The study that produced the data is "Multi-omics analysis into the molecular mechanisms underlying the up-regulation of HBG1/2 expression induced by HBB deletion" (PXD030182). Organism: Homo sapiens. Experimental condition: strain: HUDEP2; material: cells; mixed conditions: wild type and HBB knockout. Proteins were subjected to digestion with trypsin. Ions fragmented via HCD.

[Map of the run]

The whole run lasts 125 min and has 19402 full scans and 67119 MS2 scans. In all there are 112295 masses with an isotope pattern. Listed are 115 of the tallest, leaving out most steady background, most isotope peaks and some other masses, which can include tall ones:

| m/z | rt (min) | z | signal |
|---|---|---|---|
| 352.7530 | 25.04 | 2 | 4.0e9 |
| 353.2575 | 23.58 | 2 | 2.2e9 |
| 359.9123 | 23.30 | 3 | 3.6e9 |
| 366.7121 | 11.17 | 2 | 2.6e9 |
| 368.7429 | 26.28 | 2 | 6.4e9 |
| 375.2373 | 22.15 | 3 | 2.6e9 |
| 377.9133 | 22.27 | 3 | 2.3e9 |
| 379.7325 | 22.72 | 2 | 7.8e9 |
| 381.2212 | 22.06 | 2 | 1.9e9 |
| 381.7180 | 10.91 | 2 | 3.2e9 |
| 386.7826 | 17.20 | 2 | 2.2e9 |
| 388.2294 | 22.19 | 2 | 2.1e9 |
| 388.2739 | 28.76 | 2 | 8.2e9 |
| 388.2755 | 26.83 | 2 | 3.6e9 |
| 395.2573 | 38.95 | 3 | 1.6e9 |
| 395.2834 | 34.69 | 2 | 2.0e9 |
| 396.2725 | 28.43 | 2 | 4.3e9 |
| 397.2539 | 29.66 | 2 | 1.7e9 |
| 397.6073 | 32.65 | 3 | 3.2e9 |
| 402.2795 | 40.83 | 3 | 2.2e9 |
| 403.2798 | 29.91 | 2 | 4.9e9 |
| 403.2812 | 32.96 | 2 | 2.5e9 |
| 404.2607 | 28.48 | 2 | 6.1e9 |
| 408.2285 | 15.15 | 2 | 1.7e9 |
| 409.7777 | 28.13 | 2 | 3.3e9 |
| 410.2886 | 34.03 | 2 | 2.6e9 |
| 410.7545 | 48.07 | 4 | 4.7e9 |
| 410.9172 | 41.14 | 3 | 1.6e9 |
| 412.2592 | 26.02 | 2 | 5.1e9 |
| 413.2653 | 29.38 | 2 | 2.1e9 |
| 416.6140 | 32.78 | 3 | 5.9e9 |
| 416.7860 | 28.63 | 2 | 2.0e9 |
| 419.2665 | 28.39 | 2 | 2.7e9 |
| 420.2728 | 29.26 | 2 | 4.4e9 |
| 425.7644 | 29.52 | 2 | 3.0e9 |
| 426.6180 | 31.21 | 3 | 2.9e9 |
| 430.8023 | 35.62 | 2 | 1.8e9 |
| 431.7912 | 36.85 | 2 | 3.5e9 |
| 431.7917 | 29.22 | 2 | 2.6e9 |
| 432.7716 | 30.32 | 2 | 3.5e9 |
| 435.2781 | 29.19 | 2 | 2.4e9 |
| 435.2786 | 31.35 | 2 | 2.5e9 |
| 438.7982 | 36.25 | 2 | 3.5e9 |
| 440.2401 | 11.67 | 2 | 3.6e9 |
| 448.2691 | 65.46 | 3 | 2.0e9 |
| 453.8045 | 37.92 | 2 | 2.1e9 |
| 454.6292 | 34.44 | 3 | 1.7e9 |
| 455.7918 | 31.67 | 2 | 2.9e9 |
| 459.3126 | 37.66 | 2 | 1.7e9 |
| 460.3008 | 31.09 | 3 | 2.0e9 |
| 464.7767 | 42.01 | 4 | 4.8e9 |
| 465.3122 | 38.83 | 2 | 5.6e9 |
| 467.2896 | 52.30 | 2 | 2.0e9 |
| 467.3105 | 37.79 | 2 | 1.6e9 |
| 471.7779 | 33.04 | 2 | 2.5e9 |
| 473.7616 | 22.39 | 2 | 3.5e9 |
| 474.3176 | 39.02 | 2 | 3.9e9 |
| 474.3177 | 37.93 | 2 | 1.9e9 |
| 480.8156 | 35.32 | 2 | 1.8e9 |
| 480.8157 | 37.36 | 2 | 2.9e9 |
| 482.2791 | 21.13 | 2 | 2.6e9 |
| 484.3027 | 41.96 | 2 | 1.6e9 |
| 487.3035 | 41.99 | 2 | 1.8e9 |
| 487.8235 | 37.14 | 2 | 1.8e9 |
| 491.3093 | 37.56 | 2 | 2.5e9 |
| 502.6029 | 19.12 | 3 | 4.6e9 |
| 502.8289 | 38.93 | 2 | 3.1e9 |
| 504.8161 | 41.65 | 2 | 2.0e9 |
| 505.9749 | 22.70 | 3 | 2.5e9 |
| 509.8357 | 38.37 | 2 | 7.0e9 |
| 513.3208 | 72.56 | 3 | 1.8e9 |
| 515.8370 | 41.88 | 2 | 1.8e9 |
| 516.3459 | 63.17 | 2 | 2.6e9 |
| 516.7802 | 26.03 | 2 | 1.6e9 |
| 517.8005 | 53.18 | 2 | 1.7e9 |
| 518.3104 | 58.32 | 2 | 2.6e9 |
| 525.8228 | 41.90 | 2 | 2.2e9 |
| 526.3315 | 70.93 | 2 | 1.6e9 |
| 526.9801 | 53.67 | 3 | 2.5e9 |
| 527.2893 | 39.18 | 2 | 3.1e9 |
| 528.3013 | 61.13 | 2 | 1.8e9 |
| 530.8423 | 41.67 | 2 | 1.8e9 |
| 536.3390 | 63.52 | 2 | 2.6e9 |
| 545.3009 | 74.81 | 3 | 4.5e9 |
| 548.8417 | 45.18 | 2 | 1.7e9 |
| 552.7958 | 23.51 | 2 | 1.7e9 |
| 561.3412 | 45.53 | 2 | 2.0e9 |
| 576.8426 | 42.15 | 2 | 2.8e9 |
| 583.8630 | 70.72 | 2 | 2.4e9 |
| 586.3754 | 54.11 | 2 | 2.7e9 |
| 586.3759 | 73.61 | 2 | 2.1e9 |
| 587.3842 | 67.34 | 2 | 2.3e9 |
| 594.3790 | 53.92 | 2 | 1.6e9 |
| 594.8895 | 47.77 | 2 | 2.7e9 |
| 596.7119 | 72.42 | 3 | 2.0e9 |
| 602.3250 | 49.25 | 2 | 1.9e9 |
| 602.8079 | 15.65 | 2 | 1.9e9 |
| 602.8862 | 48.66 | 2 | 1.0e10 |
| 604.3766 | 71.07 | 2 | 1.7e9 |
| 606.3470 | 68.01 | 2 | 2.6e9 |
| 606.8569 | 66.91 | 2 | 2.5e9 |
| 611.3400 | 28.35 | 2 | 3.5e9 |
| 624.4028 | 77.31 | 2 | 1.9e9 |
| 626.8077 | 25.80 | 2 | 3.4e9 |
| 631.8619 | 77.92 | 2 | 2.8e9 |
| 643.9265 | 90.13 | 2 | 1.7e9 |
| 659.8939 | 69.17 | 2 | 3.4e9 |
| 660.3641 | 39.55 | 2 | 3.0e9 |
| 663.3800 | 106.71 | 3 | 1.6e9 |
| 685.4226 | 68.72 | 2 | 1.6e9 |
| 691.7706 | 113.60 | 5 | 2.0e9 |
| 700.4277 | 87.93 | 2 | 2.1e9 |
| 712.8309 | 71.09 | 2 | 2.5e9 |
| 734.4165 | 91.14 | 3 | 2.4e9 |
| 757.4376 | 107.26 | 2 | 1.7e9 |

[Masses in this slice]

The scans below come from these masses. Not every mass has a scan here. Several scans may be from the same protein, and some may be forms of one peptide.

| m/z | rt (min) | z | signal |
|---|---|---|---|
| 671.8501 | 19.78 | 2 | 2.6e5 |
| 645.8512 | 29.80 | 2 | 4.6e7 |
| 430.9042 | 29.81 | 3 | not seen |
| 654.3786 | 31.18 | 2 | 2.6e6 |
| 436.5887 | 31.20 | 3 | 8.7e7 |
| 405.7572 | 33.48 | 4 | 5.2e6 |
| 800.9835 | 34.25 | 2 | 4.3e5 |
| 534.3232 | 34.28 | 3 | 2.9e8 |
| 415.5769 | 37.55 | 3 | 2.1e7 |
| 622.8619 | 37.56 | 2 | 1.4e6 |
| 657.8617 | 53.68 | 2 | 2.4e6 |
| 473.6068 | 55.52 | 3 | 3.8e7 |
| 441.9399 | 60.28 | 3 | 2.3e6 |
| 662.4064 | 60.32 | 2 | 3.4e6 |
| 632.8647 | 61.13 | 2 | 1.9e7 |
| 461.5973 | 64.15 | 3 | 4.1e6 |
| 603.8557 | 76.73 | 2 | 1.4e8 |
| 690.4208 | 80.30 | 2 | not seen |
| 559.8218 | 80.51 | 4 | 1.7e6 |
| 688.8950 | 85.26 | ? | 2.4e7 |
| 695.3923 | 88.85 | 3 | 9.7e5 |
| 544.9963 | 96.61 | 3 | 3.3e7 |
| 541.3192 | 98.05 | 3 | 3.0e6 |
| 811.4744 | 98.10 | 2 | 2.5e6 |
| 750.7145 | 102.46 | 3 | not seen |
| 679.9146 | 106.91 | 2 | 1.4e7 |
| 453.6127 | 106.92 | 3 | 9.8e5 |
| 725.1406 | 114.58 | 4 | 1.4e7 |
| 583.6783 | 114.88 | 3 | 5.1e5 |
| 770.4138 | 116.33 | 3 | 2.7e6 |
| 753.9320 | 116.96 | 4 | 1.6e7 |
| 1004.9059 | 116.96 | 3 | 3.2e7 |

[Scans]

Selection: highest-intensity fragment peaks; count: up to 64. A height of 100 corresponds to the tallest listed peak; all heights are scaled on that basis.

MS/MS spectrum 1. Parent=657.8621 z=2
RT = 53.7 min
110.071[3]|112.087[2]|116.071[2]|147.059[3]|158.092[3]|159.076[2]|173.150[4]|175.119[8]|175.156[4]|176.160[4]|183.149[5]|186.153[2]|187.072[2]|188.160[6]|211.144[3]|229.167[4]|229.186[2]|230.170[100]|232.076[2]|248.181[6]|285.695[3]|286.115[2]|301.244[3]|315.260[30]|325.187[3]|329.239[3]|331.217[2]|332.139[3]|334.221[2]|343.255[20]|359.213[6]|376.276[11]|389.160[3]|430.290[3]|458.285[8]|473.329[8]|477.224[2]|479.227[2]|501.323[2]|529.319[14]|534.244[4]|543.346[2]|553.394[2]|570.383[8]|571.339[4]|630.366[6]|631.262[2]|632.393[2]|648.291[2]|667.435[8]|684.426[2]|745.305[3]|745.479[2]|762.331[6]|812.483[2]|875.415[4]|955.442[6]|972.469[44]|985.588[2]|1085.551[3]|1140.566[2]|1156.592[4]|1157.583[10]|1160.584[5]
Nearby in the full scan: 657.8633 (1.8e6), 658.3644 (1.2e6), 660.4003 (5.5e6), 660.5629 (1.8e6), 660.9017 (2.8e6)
Best match: [+229.1629]-IPLNNGAGC[+71.0371]R (90%)
Source protein: Endoplasmic reticulum-Golgi intermediate compartment protein 1 (ERGIC1, Q969X5)
Explained peaks:
mz,ion
112.087,R-NH3 immonium
158.092,y1-NH3
175.119,y1
230.170,cleaved tag
286.115,int NNG
315.260,a1
325.187,int PLN
332.139,y2-NH3
343.255,b1
389.160,y3-NH3
477.224,y4
534.244,y5
553.394,b3
631.262,y6-NH3
648.291,y6
667.435,b4
745.305,y7-NH3
762.331,y7
875.415,y8
955.442,y9-NH3
972.469,y9
Looks chimeric with: (tmt)-NNLIQQK(tmt), charge 2, m/z 658.41; its peaks: y1 376.276, b3 571.339, y3 632.393, b4 684.426, y4 745.479, b5 812.483

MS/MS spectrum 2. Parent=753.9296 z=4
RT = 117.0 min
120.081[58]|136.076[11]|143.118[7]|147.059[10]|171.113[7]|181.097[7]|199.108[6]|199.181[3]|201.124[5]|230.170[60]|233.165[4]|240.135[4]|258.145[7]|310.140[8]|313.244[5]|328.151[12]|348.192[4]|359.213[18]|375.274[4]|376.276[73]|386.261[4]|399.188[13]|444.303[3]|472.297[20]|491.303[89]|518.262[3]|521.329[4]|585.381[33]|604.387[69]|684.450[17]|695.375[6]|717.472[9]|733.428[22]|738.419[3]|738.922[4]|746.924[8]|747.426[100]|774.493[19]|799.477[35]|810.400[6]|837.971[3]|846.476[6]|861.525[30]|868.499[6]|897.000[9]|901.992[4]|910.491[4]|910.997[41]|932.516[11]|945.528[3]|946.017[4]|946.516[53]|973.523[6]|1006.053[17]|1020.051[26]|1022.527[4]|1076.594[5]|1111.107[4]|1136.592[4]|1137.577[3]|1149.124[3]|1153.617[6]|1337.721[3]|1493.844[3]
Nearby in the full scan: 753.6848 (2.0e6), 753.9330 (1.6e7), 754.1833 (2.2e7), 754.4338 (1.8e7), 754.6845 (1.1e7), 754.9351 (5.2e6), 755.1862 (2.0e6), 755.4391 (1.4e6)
Best match: [+229.1629]-ELLVDC[+71.0371]YK[+229.1629]PTEAFISGLLDK[+229.1629] (90%)
Source protein: Protein phosphatase 1 regulatory subunit 14B (PPP1R14B, Q96C90) (or a close relative)
Explained peaks:
mz,ion
120.081,F immonium
136.076,Y immonium
143.118,int GL-CO
171.113,int GL
181.097,int PT-H2O
199.108,int PT
201.124,int IS
230.170,cleaved tag
240.135,int ISG-H2O
258.145,int ISG
310.140,int PTE-H2O
328.151,int PTE
348.192,int FIS
359.213,b1
376.276,y1
399.188,int PTEA
444.303,a2
472.297,b2
491.303,y2
521.329,int YK[+229.1629]
585.381,b3
604.387,y3
684.450,b4
695.375,int C[+71.0371]YK[+229.1629]
717.472,y4
738.419,b8-H2O++
738.922,b8-H2O++ isotope
747.426,b8++
774.493,y5
799.477,b5
810.400,int DC[+71.0371]YK[+229.1629]
846.476,b10++
861.525,y6
901.992,b11-H2O++
910.997,b11++
945.528,a6
946.516,b12++
973.523,b6
1020.051,b13++
1076.594,b14++
1111.107,b15-H2O++
1136.592,b7
1493.844,b8

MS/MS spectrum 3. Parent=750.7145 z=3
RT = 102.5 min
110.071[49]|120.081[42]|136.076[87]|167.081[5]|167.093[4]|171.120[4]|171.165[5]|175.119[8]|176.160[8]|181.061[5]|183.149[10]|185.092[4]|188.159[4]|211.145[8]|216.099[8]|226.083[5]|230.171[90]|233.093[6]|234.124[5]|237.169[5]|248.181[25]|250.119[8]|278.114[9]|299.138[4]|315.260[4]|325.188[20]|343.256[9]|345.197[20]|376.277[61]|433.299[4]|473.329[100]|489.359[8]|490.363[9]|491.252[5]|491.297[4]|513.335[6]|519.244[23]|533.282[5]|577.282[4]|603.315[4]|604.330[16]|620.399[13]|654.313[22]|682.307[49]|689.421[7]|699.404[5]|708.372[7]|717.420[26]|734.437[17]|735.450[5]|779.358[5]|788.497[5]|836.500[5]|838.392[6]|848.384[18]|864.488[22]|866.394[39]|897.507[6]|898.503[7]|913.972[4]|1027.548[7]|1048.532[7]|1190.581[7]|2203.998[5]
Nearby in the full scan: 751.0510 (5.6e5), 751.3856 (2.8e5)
Best match: [+229.1629]-N[+0.9840]C[+71.0371]YPSPLNYYNFPK[+229.1629] (90%)
Source protein: Methionine aminopeptidase 1 (METAP1, P53582)
Explained peaks:
mz,ion
120.081,F immonium
136.076,Y immonium
167.081,int PS-H2O
183.149,int PL-CO
185.092,int PS
211.145,int PL
230.171,cleaved tag
237.169,y2++
250.119,int NY-CO
278.114,int NY
325.188,int PLN
345.197,b1
376.277,y1
473.329,y2
491.252,a2
519.244,b2
620.399,y3
654.313,a3
682.307,b3
717.420,y4-NH3
734.437,y4
779.358,b4
848.384,b5-H2O
866.394,b5
897.507,y5
1190.581,b8

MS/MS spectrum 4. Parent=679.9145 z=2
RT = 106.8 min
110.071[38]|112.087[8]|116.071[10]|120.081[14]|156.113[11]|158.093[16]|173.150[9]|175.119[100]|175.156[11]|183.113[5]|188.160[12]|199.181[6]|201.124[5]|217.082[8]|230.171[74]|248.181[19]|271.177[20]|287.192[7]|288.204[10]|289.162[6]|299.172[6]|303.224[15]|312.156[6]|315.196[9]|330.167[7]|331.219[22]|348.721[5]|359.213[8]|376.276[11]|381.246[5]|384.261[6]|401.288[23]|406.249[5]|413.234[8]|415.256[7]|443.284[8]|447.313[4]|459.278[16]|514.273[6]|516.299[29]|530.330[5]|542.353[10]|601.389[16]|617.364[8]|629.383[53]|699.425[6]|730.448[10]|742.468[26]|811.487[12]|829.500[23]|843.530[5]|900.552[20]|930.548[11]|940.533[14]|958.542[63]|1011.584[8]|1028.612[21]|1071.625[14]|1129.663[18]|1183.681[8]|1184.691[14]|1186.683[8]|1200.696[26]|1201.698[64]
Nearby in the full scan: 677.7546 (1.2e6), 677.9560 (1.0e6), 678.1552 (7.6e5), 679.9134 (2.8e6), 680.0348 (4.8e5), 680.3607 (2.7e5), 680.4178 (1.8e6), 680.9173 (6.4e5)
Best match: (tmt)-TQGLLSEILR (99%)
Source protein: DNA-binding protein SATB2 (SATB2, Q9UPW6) (or a close relative)
Explained peaks:
mz,ion
112.087,R-NH3 immonium
158.093,y1-NH3
175.119,y1
183.113,int LS-H2O
201.124,int LS
217.082,int SE
230.171,cleaved tag
271.177,y2-NH3
288.204,y2
299.172,int QGL
303.224,a1
312.156,int LSE-H2O
330.167,int LSE
331.219,b1
384.261,y3-NH3
401.288,y3
459.278,b2
516.299,b3
530.330,y4
601.389,a4
617.364,y5
629.383,b4
730.448,y6
742.468,b5
811.487,b6-H2O
829.500,b6
843.530,y7
900.552,y8
930.548,a7
940.533,b7-H2O
958.542,b7
1011.584,y9-NH3
1028.612,y9
1071.625,b8

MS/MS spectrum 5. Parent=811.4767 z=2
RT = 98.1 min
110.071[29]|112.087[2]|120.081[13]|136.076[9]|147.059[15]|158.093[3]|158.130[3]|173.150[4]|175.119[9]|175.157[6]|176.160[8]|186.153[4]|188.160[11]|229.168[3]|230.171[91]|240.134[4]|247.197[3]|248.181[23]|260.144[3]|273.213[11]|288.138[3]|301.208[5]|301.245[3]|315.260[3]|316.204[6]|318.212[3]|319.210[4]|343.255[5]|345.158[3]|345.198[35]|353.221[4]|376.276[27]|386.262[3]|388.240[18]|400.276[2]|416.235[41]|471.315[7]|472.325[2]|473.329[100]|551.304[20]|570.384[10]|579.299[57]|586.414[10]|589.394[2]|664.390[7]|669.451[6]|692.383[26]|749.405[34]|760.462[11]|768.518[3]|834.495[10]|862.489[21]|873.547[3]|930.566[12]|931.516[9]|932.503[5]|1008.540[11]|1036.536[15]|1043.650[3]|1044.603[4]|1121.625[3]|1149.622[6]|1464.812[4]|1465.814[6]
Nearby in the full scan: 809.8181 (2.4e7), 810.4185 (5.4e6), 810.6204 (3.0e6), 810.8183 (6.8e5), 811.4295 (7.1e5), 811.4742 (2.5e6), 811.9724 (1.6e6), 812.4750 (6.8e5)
Best match: [+229.1629]-DAYIGLC[+71.0371]LPK[+229.1629] (90%)
Source protein: PAX3- and PAX7-binding protein 1 (PAXBP1, Q9Y5B6)
Explained peaks:
mz,ion
136.076,Y immonium
230.171,cleaved tag
260.144,int LC[+71.0371]-CO
288.138,int LC[+71.0371]
345.158,int GLC[+71.0371]
345.198,b1
376.276,y1
388.240,a2
416.235,b2
473.329,y2
551.304,a3
579.299,b3
586.414,y3
664.390,a4
692.383,b4
749.405,b5
760.462,y4
834.495,a6
862.489,b6
873.547,y5
930.566,y6
1008.540,a7
1036.536,b7
1043.650,y7
1121.625,a8
1149.622,b8

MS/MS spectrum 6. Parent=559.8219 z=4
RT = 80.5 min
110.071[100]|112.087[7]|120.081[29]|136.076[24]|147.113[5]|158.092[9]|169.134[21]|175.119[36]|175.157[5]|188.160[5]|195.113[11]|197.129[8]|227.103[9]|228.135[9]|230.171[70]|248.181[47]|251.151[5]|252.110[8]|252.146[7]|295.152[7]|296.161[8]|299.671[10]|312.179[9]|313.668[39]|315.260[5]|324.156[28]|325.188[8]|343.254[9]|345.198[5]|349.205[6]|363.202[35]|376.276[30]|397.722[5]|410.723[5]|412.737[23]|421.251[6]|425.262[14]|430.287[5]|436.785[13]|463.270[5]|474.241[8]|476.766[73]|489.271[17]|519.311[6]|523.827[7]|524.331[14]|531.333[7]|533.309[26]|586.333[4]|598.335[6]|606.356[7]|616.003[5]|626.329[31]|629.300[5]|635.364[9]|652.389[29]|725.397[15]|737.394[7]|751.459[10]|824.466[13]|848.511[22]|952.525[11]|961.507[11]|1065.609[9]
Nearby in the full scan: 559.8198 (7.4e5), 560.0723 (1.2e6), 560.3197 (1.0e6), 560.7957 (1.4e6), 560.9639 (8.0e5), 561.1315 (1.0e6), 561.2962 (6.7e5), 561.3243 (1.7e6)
Best match: (tmt)-MQHVVQLPPEPVQVLHR (99%)
Source protein: DNA-binding protein SATB2 (SATB2, Q9UPW6)
Explained peaks:
mz,ion
110.071,H immonium
112.087,R-NH3 immonium
158.092,y1-NH3
169.134,int PV-CO
175.119,y1
195.113,int PP
197.129,int PV
227.103,int PE
228.135,int VQ
230.171,cleaved tag
251.151,int LH
295.152,y2-NH3
312.179,y2
313.668,b3++
324.156,int PPE
325.188,int PVQ
363.202,b4++
412.737,b5++
425.262,y3
476.766,b6++
489.271,b2
524.331,y4
533.309,b7++
586.333,y10++
598.335,a3
626.329,b3
635.364,y5-NH3
652.389,y5
725.397,b4
751.459,y6
824.466,b5
848.511,y7
952.525,b6
1065.609,b7

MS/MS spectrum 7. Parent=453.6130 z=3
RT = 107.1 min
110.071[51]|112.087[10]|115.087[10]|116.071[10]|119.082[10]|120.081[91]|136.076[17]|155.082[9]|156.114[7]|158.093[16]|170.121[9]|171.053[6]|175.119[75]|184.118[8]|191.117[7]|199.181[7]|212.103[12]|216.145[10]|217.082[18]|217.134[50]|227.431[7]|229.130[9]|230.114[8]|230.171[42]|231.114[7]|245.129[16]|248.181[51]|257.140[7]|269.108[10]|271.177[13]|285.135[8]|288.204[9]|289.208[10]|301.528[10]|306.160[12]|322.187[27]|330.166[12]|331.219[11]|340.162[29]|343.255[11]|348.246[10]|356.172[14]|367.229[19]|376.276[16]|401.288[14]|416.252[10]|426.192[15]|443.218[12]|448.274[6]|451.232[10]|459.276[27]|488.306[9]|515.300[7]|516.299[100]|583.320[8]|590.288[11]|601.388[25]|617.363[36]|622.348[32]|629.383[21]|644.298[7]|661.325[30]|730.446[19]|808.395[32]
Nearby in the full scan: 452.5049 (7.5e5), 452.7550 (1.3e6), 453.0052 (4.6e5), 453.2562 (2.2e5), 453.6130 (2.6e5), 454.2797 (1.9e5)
The same neutral mass as scan 4, at another charge and at about the same time. Recurring here: that scan's b2, b3, b4, y1, y2, y3, y5 and y6.
Best match: (tmt)-TQGLLSEILR (99%)
Source protein: DNA-binding protein SATB2 (SATB2, Q9UPW6) (or a close relative)
Explained peaks:
mz,ion
112.087,R-NH3 immonium
158.093,y1-NH3
175.119,y1
230.171,cleaved tag
271.177,y2-NH3
288.204,y2
330.166,int LSE
331.219,b1
401.288,y3
459.276,b2
488.306,a3
516.299,b3
601.388,a4
617.363,y5
629.383,b4
730.446,y6

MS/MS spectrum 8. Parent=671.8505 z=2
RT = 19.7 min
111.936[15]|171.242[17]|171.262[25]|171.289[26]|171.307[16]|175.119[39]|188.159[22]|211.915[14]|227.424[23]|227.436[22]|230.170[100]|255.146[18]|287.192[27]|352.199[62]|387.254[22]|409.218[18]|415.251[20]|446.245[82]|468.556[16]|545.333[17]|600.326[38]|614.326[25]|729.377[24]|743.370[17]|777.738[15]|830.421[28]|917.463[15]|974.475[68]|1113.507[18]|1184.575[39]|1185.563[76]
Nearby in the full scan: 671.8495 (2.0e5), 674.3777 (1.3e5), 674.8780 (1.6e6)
Best match: (tmt)-GQGQETSGPPR (99%)
Source protein: Beta-1,4-galactosyltransferase 7 (B4GALT7, Q9UBV7)
Explained peaks:
mz,ion
175.119,y1
230.170,cleaved tag
255.146,y2-NH3
287.192,b1
352.199,y3-NH3
387.254,a2
409.218,y4-NH3
415.251,b2
600.326,b4
614.326,y6
729.377,b5
743.370,y7
830.421,b6
974.475,b8

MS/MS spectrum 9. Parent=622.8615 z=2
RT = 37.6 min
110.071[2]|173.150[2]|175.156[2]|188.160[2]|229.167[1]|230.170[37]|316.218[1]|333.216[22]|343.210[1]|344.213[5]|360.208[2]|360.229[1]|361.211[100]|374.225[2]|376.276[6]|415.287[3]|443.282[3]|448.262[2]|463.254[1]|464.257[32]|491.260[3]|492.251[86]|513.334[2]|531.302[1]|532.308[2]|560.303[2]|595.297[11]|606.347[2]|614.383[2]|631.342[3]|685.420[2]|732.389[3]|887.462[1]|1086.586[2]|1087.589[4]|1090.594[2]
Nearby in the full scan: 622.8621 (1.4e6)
Best match: (tmt)-GSWATHK(tmt) (90%)
Source protein: Methionine aminopeptidase 1 (METAP1, P53582)
Explained peaks:
mz,ion
110.071,H immonium
230.170,cleaved tag
343.210,y4++
374.225,b2
376.276,y1
513.334,y2
532.308,a3
560.303,b3
614.383,y3
631.342,b4
685.420,y4
732.389,b5

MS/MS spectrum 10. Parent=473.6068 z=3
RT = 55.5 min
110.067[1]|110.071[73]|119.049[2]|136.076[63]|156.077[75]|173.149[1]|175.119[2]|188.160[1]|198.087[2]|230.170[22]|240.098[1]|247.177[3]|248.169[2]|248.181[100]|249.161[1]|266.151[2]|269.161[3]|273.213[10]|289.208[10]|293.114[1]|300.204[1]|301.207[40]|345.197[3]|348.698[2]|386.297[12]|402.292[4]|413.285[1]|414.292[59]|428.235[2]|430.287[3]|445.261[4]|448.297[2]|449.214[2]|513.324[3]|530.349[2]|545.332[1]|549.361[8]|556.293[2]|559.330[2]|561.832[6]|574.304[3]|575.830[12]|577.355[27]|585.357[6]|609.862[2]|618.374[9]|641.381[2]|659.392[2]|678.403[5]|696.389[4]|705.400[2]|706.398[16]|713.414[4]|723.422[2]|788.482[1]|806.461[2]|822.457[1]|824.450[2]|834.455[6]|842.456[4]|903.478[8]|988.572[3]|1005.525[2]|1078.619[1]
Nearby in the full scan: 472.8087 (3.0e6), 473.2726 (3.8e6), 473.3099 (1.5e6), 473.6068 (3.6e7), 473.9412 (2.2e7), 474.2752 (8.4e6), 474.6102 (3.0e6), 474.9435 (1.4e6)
Best match: unidentified

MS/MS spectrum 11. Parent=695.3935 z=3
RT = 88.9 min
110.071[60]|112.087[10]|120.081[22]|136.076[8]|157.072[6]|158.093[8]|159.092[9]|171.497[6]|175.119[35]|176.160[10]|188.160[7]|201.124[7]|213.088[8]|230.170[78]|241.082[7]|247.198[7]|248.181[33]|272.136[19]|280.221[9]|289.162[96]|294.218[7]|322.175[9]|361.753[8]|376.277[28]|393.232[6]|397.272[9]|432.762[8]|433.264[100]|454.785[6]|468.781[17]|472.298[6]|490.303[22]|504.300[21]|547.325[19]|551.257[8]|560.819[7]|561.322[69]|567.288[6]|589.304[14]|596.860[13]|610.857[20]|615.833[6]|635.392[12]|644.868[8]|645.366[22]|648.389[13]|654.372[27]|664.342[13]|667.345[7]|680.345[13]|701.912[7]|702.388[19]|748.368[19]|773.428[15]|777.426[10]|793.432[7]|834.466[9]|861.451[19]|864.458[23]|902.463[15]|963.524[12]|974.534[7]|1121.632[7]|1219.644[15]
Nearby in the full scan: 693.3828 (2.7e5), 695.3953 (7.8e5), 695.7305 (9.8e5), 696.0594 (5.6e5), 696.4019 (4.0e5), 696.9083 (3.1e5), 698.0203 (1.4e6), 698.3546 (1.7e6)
Best match: (tmt)-K(tmt)YDAANVSLIFDNR (99%)
Source protein: KICSTOR subunit 2 (KICS2, Q96MD2)
Explained peaks:
mz,ion
112.087,R-NH3 immonium
120.081,F immonium
136.076,Y immonium
158.093,y1-NH3
175.119,y1
201.124,int SL
230.170,cleaved tag
272.136,y2-NH3
289.162,y2
294.218,b1++
433.264,b3++
468.781,b4++
504.300,b5++
551.257,y4
561.322,b6++
610.857,b7++
645.366,b8-H2O++
654.372,b8++
664.342,y5
701.912,b9-H2O++
777.426,y6
864.458,y7
963.524,y8
1121.632,b6
1219.644,y11

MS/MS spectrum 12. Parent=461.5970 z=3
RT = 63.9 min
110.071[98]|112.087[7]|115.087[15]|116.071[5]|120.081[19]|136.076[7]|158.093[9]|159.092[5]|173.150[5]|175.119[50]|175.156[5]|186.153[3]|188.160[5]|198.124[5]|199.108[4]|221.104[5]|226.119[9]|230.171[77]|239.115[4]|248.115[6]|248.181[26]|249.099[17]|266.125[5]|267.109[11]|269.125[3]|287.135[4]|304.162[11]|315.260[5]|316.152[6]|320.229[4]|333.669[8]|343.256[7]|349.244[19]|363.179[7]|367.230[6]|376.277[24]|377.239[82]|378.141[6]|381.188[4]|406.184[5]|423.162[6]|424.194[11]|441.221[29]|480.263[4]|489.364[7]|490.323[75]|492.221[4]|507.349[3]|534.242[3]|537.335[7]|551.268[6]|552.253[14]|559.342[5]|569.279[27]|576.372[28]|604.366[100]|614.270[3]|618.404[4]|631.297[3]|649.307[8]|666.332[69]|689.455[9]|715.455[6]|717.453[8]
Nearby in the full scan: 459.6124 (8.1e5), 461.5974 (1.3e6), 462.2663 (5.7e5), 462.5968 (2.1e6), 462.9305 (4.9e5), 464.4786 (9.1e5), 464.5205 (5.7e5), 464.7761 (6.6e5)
Best match: (tmt)-FLNLPQHER (99%)
Source protein: DNA-binding protein SATB2 (SATB2, Q9UPW6)
Explained peaks:
mz,ion
110.071,H immonium
112.087,R-NH3 immonium
120.081,F immonium
158.093,y1-NH3
175.119,y1
198.124,int PQ-CO
226.119,int PQ
230.171,cleaved tag
239.115,int HE-CO
249.099,int HE-H2O
266.125,int QH
267.109,int HE
287.135,y2-NH3
304.162,y2
333.669,y5++
349.244,a1
363.179,int PQH
377.239,b1
424.194,y3-NH3
441.221,y3
490.323,b2
492.221,int PQHE
551.268,y4-H2O
552.253,y4-NH3
569.279,y4
576.372,a3
604.366,b3
649.307,y5-NH3
666.332,y5
689.455,a4
717.453,b4

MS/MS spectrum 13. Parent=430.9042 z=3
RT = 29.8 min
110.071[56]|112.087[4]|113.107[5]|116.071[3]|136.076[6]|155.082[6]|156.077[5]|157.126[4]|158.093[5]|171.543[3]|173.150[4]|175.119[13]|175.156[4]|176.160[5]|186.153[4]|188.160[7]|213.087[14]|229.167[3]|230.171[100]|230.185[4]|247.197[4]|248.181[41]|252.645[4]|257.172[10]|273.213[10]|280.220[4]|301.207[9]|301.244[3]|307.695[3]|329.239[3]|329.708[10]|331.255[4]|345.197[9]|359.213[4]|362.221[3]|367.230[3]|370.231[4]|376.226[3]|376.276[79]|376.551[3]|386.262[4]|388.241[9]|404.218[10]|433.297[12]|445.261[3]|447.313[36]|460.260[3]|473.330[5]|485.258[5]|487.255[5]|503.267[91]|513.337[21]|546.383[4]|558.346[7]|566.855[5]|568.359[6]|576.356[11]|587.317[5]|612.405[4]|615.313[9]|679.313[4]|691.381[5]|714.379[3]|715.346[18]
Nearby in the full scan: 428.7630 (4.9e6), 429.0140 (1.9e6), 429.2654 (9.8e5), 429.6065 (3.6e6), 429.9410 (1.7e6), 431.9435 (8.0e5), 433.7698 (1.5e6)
Best match: (tmt)-ASDPDEAK(tmt) (99%)
Source protein: Protein flightless-1 homolog (FLII, Q13045)
Explained peaks:
mz,ion
230.171,cleaved tag
273.213,a1
301.207,b1
370.231,b2-H2O
376.276,y1
388.241,b2
447.313,y2
485.258,b3-H2O
503.267,b3
558.346,y3-H2O
576.356,y3
691.381,y4
715.346,b5

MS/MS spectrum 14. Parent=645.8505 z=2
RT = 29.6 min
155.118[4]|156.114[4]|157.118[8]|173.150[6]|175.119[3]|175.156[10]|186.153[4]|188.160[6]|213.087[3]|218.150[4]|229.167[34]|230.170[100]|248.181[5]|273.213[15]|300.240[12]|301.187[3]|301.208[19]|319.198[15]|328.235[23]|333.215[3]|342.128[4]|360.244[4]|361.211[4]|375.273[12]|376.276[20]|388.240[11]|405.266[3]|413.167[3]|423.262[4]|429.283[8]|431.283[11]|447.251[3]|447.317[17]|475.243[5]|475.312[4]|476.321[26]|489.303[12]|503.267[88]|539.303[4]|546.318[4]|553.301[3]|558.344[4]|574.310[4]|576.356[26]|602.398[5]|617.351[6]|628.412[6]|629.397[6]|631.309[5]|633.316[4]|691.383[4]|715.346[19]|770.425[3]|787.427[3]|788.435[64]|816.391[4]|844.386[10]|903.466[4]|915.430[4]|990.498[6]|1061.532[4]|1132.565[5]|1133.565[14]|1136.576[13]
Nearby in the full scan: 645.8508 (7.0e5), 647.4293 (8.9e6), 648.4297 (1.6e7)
Same neutral mass as scan 13, in a different charge state and at about the same time. Recurring here: scan 13's b1, b2, b3, b5, y1, y2, y3 and y4.
Best match: (tmt)-ASDPDEAK(tmt) (99%)
Source protein: Protein flightless-1 homolog (FLII, Q13045)
Explained peaks:
mz,ion
213.087,int DP
230.170,cleaved tag
273.213,a1
301.208,b1
342.128,int PDE
360.244,a2
376.276,y1
388.240,b2
413.167,int PDEA
447.317,y2
503.267,b3
558.344,y3-H2O
576.356,y3
691.383,y4
715.346,b5
770.425,y5-H2O
788.435,y5
816.391,a6
844.386,b6
903.466,y6
915.430,b7
990.498,y7

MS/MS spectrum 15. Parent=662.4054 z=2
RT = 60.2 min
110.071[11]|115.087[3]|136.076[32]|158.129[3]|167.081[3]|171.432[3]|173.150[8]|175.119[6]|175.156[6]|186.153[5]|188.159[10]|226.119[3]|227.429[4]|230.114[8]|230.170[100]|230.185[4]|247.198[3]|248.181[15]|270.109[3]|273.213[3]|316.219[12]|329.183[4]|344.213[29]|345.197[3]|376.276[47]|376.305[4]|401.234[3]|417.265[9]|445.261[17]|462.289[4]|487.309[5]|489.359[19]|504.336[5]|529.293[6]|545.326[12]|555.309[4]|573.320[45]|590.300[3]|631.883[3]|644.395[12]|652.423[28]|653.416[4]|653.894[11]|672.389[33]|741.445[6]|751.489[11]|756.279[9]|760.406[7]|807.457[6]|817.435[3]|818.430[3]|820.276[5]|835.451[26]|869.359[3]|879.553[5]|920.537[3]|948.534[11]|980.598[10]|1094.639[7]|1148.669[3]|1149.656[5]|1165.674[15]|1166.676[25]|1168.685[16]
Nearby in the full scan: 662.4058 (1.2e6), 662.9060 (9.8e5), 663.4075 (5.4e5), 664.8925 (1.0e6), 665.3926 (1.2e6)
Best match: (tmt)-NTQVYLK(tmt) (99%)
Source protein: PAX3- and PAX7-binding protein 1 (PAXBP1, Q9Y5B6)
Explained peaks:
mz,ion
136.076,Y immonium
230.114,int TQ
230.170,cleaved tag
316.219,a1
329.183,int TQV
344.213,b1
376.276,y1
417.265,a2
445.261,b2
489.359,y2
545.326,a3
555.309,b3-H2O
573.320,b3
644.395,a4
652.423,y3
653.894,parent-NH3++
672.389,b4
751.489,y4
807.457,a5
817.435,b5-H2O
818.430,b5-NH3
835.451,b5
879.553,y5
920.537,a6
948.534,b6
980.598,y6

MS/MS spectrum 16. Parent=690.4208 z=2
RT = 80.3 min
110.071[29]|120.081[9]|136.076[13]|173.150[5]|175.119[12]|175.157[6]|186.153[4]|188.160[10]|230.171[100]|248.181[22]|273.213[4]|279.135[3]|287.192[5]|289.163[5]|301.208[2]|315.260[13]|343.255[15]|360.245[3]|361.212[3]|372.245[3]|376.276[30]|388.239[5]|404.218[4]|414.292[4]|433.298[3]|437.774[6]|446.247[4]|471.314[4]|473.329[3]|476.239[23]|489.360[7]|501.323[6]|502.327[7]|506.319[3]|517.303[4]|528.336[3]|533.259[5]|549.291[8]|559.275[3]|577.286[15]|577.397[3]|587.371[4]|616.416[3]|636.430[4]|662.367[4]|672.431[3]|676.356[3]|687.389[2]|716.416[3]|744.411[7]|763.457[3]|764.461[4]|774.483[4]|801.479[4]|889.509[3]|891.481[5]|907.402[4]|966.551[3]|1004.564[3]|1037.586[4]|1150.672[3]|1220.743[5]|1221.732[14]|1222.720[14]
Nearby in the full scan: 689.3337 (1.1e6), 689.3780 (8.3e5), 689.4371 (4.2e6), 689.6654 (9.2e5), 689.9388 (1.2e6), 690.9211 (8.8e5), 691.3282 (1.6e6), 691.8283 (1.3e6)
Best match: (tmt)-LANSEFLK(tmt) (99%)
Source protein: Peroxisomal targeting signal 1 receptor (PEX5, P50542)
Explained peaks:
mz,ion
120.081,F immonium
230.171,cleaved tag
315.260,a1
343.255,b1
376.276,y1
414.292,b2
489.360,y2
528.336,b3
636.430,y3
716.416,a5
744.411,b5
891.481,b6
966.551,y6
1004.564,b7
1037.586,y7

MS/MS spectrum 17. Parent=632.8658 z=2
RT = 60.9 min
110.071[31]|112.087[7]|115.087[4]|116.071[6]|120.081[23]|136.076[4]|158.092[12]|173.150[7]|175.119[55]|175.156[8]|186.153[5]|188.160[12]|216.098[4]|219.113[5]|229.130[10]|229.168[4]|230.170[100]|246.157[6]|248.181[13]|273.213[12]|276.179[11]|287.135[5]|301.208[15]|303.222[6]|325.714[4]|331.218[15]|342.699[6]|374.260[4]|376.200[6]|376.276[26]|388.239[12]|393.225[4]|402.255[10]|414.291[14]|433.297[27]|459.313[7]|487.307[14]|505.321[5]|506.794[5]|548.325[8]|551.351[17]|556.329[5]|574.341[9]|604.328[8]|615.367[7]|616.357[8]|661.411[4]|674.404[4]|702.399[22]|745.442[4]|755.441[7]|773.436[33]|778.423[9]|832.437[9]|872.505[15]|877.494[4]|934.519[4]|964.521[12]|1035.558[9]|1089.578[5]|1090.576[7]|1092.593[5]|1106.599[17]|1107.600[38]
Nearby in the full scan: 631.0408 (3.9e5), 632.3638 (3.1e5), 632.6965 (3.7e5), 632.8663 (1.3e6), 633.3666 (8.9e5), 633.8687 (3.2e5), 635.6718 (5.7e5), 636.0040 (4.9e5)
Best match: (tmt)-ASVSQAVFAR (99%)
Source protein: DNA-binding protein SATB2 (SATB2, Q9UPW6)
Explained peaks:
mz,ion
112.087,R-NH3 immonium
120.081,F immonium
158.092,y1-NH3
175.119,y1
229.130,y2-NH3
230.170,cleaved tag
246.157,y2
273.213,a1
287.135,int SQA
301.208,b1
376.200,y3-NH3
388.239,b2
393.225,y3
459.313,a3
487.307,b3
556.329,b4-H2O
574.341,b4
674.404,a5
702.399,b5
745.442,a6
773.436,b6
778.423,y7
872.505,b7
877.494,y8
964.521,y9

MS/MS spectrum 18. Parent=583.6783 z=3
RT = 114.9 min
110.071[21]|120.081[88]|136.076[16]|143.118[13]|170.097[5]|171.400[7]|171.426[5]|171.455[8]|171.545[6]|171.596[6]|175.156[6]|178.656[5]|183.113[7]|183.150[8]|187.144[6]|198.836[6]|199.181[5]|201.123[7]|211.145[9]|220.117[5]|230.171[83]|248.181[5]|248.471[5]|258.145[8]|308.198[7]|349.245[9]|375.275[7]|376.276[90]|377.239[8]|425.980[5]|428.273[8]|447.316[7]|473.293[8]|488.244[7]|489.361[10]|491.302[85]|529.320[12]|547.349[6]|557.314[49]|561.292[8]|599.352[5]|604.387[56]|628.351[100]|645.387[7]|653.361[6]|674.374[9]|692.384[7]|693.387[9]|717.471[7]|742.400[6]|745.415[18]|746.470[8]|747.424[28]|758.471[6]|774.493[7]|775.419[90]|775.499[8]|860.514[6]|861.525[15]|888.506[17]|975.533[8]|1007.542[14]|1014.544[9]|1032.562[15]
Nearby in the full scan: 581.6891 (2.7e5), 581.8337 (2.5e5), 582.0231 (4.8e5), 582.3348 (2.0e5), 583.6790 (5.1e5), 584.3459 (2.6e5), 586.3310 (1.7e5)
Against scan 2, the neutral mass is about 1263.68 Da lighter. Recurring here: scan 2's y1, y2, y3, y4, y5 and y6.
Best match: (tmt)-PTEAFISGLLDK(tmt) (99%)
Source protein: Protein phosphatase 1 regulatory subunit 14B (PPP1R14B, Q96C90) (or a close relative)
Explained peaks:
mz,ion
120.081,F immonium
183.113,int IS-H2O
201.123,int IS
230.171,cleaved tag
258.145,int ISG
376.276,y1
428.273,b2
473.293,y2-H2O
491.302,y2
529.320,a3
557.314,b3
604.387,y3
628.351,b4
717.471,y4
747.424,a5
774.493,y5
775.419,b5
860.514,a6
861.525,y6
888.506,b6
975.533,b7
1014.544,b8-H2O
1032.562,b8

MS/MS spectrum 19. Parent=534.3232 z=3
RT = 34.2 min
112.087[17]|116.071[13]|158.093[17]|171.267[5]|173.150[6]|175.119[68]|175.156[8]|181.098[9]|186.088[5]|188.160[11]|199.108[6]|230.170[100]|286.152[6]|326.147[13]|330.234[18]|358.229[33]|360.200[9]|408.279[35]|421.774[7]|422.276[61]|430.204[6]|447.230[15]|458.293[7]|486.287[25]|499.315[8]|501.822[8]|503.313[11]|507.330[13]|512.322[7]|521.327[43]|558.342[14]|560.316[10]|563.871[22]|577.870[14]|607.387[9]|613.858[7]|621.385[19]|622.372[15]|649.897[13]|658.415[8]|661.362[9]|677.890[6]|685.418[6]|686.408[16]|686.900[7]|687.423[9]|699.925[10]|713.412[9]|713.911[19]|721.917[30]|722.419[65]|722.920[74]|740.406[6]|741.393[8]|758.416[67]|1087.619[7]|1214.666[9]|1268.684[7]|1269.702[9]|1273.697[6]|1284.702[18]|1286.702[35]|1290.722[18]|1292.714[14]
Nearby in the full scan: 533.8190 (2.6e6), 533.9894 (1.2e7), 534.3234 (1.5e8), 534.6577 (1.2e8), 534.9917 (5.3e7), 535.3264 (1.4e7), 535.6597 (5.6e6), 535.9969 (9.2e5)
Best match: (tmt)-QQK(tmt)PTLSGQR (99%)
Source protein: eIF5-mimic protein 2 (BZW1, Q7L1Q6)
Explained peaks:
mz,ion
112.087,R-NH3 immonium
158.093,y1-NH3
175.119,y1
181.098,int PT-H2O
186.088,int GQ
199.108,int PT
230.170,cleaved tag
286.152,y2-NH3
330.234,a1
358.229,b1
360.200,y3
422.276,b3++
430.204,y4-NH3
447.230,y4
458.293,a2
486.287,b2
512.322,b5-H2O++
521.327,b5++
558.342,y8++
560.316,y5
577.870,b6++
613.858,y9-NH3++
621.385,b7++
622.372,y9++
649.897,b8++
661.362,y6
740.406,y7-H2O
741.393,y7-NH3
758.416,y7

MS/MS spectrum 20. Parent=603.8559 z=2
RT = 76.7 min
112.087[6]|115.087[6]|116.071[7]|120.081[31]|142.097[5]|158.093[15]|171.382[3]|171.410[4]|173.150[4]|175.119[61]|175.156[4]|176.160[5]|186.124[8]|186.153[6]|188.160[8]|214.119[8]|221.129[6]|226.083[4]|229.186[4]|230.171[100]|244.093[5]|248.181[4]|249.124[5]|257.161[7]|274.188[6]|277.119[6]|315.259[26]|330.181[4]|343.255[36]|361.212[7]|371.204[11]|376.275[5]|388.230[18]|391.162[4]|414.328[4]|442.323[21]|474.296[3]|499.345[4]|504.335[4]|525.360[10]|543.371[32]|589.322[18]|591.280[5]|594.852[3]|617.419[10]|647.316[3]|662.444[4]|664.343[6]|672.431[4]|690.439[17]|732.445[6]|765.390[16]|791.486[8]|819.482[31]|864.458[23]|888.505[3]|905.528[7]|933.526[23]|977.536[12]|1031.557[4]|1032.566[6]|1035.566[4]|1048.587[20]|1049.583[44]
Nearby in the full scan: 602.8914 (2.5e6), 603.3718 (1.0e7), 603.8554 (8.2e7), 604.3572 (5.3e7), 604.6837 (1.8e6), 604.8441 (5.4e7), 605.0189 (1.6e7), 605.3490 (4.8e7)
Best match: (tmt)-LVTFENVR (99%)
Source protein: Protein transport protein Sec31A (SEC31A, O94979)
Explained peaks:
mz,ion
112.087,R-NH3 immonium
120.081,F immonium
158.093,y1-NH3
175.119,y1
186.124,int NV-CO
214.119,int NV
221.129,int TF-CO
226.083,int EN-H2O
230.171,cleaved tag
244.093,int EN
249.124,int TF
257.161,y2-NH3
274.188,y2
277.119,int FE
315.259,a1
343.255,b1
371.204,y3-NH3
388.230,y3
391.162,int FEN
414.328,a2
442.323,b2
525.360,b3-H2O
543.371,b3
594.852,parent-H2O++
647.316,y5-NH3
662.444,a4
664.343,y5
672.431,b4-H2O
690.439,b4
765.390,y6
791.486,a5
819.482,b5
864.458,y7
905.528,a6
933.526,b6

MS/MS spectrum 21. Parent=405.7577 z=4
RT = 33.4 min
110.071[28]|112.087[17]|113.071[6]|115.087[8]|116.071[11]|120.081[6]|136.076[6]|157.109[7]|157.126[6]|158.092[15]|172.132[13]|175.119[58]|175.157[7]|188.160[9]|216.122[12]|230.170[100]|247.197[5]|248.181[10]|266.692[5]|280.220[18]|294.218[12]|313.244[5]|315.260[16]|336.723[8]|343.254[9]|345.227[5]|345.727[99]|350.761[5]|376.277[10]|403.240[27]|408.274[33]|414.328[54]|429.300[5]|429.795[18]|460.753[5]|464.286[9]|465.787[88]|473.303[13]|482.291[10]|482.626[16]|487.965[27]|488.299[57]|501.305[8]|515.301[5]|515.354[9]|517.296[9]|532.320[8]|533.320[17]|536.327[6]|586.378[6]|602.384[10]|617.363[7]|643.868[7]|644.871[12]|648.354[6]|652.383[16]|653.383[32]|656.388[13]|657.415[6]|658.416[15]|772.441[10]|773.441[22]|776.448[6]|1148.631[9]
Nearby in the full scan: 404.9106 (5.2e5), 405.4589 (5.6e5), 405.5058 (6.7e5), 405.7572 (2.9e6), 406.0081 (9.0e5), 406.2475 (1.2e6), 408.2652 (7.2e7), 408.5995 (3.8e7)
Best match: (tmt)-K(tmt)LDDASK(tmt)R (99%)
Source protein: Protein transport protein Sec31A (SEC31A, O94979)
Explained peaks:
mz,ion
112.087,R-NH3 immonium
157.109,y1-H2O
158.092,y1-NH3
175.119,y1
230.170,cleaved tag
266.692,y2++
294.218,b1++
336.723,y4-H2O++
345.727,y4++
350.761,b2++
403.240,y5++
408.274,b3++
460.753,y6++
465.787,b4++
501.305,b5++
515.354,y2-NH3
517.296,y7++
602.384,y3-NH3

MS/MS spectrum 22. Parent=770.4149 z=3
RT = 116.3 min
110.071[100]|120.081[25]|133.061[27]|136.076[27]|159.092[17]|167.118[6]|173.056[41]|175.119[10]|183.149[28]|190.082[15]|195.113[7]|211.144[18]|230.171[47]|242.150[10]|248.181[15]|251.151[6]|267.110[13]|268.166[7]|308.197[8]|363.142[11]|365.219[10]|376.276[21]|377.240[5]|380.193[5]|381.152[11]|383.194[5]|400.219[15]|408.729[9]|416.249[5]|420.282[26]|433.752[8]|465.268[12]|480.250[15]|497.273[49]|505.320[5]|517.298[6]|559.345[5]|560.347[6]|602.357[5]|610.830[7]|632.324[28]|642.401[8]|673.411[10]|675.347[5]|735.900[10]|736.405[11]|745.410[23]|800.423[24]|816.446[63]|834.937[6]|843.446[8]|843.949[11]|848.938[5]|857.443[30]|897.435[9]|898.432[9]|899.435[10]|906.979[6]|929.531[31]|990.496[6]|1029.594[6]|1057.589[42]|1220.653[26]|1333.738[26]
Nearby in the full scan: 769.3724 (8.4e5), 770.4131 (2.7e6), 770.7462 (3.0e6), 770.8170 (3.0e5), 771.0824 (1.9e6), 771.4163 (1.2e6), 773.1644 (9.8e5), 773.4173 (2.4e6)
Best match: (tmt)-WTDLALQYLHENVPPIGN (90%)
Source protein: Anaphase-promoting complex subunit 13 (ANAPC13, Q9BS18)
Explained peaks:
mz,ion
110.071,H immonium
133.061,y1
136.076,Y immonium
159.092,W immonium
167.118,int PP-CO
173.056,y2-NH3
183.149,int PI-CO
190.082,y2
195.113,int PP
211.144,int PI
230.171,cleaved tag
242.150,int LQ
251.151,int LH
267.110,int HE
268.166,int PIG
308.197,int PPI
363.142,int HEN-H2O
365.219,int PPIG
380.193,int LHE
381.152,int HEN
383.194,y4-NH3
400.219,y4
416.249,b1
480.250,y5-NH3
497.273,y5
517.298,b2
632.324,b3
735.900,b10++
736.405,b10++ isotope
745.410,b4
800.423,b11++
816.446,b5
848.938,b12-NH3++
857.443,b12++
906.979,b13++
929.531,b6
1029.594,a7
1057.589,b7
1220.653,b8
1333.738,b9

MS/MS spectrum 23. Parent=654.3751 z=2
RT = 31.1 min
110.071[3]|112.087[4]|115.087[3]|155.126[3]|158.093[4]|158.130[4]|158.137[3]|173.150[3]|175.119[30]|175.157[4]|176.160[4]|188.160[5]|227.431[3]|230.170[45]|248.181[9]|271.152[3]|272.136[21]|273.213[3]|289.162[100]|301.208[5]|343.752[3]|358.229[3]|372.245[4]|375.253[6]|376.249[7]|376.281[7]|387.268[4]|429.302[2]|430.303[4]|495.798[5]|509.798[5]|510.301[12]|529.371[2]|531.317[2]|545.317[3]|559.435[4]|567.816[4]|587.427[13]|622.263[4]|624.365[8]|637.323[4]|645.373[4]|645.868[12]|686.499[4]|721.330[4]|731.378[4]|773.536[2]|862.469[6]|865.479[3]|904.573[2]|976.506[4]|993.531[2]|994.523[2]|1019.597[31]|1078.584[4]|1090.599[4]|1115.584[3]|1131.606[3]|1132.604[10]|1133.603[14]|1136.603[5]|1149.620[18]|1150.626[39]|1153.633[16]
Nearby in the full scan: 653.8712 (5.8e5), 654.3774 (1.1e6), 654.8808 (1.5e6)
Best match: (tmt)-K(tmt)VSMDNR (90%)
Source protein: eIF5-mimic protein 2 (BZW1, Q7L1Q6)
Explained peaks:
mz,ion
112.087,R-NH3 immonium
158.093,y1-NH3
175.119,y1
230.170,cleaved tag
271.152,y2-H2O
272.136,y2-NH3
289.162,y2
510.301,b5++
559.435,a1
587.427,b1
622.263,y5
645.373,parent-H2O++
645.868,parent-NH3++
686.499,b2
721.330,y6
773.536,b3
904.573,b4
1019.597,b5

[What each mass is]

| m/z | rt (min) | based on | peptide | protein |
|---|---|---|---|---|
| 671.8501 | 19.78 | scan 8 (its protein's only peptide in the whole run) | (tmt)-GQGQETSGPPR | B4GALT7 (rests on one peptide) |
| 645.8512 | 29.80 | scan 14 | (tmt)-ASDPDEAK(tmt) | FLII |
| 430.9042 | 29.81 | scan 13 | (tmt)-ASDPDEAK(tmt) | FLII |
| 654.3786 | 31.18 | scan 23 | (tmt)-K(tmt)VSMDNR | BZW1 |
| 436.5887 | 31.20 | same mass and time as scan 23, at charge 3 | (tmt)-K(tmt)VSMDNR | BZW1 |
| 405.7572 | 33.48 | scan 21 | (tmt)-K(tmt)LDDASK(tmt)R | SEC31A |
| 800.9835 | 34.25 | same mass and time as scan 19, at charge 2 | (tmt)-QQK(tmt)PTLSGQR | BZW1 |
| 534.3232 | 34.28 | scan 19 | (tmt)-QQK(tmt)PTLSGQR | BZW1 |
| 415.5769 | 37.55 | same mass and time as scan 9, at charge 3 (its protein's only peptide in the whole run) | (tmt)-GSWATHK(tmt) | METAP1 (rests on one peptide) |
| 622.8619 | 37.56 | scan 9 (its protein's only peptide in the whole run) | (tmt)-GSWATHK(tmt) | METAP1 (rests on one peptide) |
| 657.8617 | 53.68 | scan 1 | [+229.1629]-IPLNNGAGC[+71.0371]R | ERGIC1 |
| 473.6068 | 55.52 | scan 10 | unknown | - |
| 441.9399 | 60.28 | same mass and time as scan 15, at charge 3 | (tmt)-NTQVYLK(tmt) | PAXBP1 |
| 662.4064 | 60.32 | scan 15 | (tmt)-NTQVYLK(tmt) | PAXBP1 |
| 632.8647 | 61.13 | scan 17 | (tmt)-ASVSQAVFAR | SATB2 |
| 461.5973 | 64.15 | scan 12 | (tmt)-FLNLPQHER | SATB2 |
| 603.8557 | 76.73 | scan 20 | (tmt)-LVTFENVR | SEC31A |
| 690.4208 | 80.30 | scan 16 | (tmt)-LANSEFLK(tmt) | PEX5 |
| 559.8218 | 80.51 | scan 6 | (tmt)-MQHVVQLPPEPVQVLHR | SATB2 |
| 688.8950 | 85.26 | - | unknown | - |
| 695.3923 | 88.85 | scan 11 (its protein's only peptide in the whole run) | (tmt)-K(tmt)YDAANVSLIFDNR | KICS2 (rests on one peptide) |
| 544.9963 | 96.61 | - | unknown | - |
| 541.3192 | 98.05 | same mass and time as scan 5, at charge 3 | [+229.1629]-DAYIGLC[+71.0371]LPK[+229.1629] | PAXBP1 |
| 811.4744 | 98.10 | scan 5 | [+229.1629]-DAYIGLC[+71.0371]LPK[+229.1629] | PAXBP1 |
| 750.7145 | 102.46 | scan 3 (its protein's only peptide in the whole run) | [+229.1629]-N[+0.9840]C[+71.0371]YPSPLNYYNFPK[+229.1629] | METAP1 (rests on one peptide) |
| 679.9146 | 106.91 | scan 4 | (tmt)-TQGLLSEILR | SATB2 (or a close relative) |
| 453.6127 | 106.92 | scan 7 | (tmt)-TQGLLSEILR | SATB2 (or a close relative) |
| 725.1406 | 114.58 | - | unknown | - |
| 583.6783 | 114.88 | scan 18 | (tmt)-PTEAFISGLLDK(tmt) | PPP1R14B (or a close relative) |
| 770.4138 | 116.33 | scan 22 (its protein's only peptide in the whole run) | (tmt)-WTDLALQYLHENVPPIGN | ANAPC13 (rests on one peptide) |
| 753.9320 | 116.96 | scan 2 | [+229.1629]-ELLVDC[+71.0371]YK[+229.1629]PTEAFISGLLDK[+229.1629] | PPP1R14B (or a close relative) |
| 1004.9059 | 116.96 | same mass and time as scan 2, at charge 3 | [+229.1629]-ELLVDC[+71.0371]YK[+229.1629]PTEAFISGLLDK[+229.1629] | PPP1R14B (or a close relative) |

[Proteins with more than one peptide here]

- Scans 2 and 18: 2 peptides of Protein phosphatase 1 regulatory subunit 14B (PPP1R14B, Q96C90). These scans cover residues 115-134 of its 147 residues. Each could also come from a close relative.
- Scans 3 and 9: 2 peptides of Methionine aminopeptidase 1 (METAP1, P53582). These scans cover residues 43-49 and 178-191 of its 386 residues.
- Scans 4, 6, 7, 12 and 17: 4 peptides of DNA-binding protein SATB2 (SATB2, Q9UPW6). These scans cover residues 375-384, 390-399, 544-552 and 568-584 of its 733 residues. 1 of the peptides could also come from a close relative.
- Scans 5 and 15: 2 peptides of PAX3- and PAX7-binding protein 1 (PAXBP1, Q9Y5B6). These scans cover residues 615-624 and 728-734 of its 917 residues.
- Scans 19 and 23: 2 peptides of eIF5-mimic protein 2 (BZW1, Q7L1Q6). These scans cover residues 6-15 and 208-214 of its 419 residues.
- Scans 20 and 21: 2 peptides of Protein transport protein Sec31A (SEC31A, O94979). These scans cover residues 404-411 and 1142-1149 of its 1220 residues.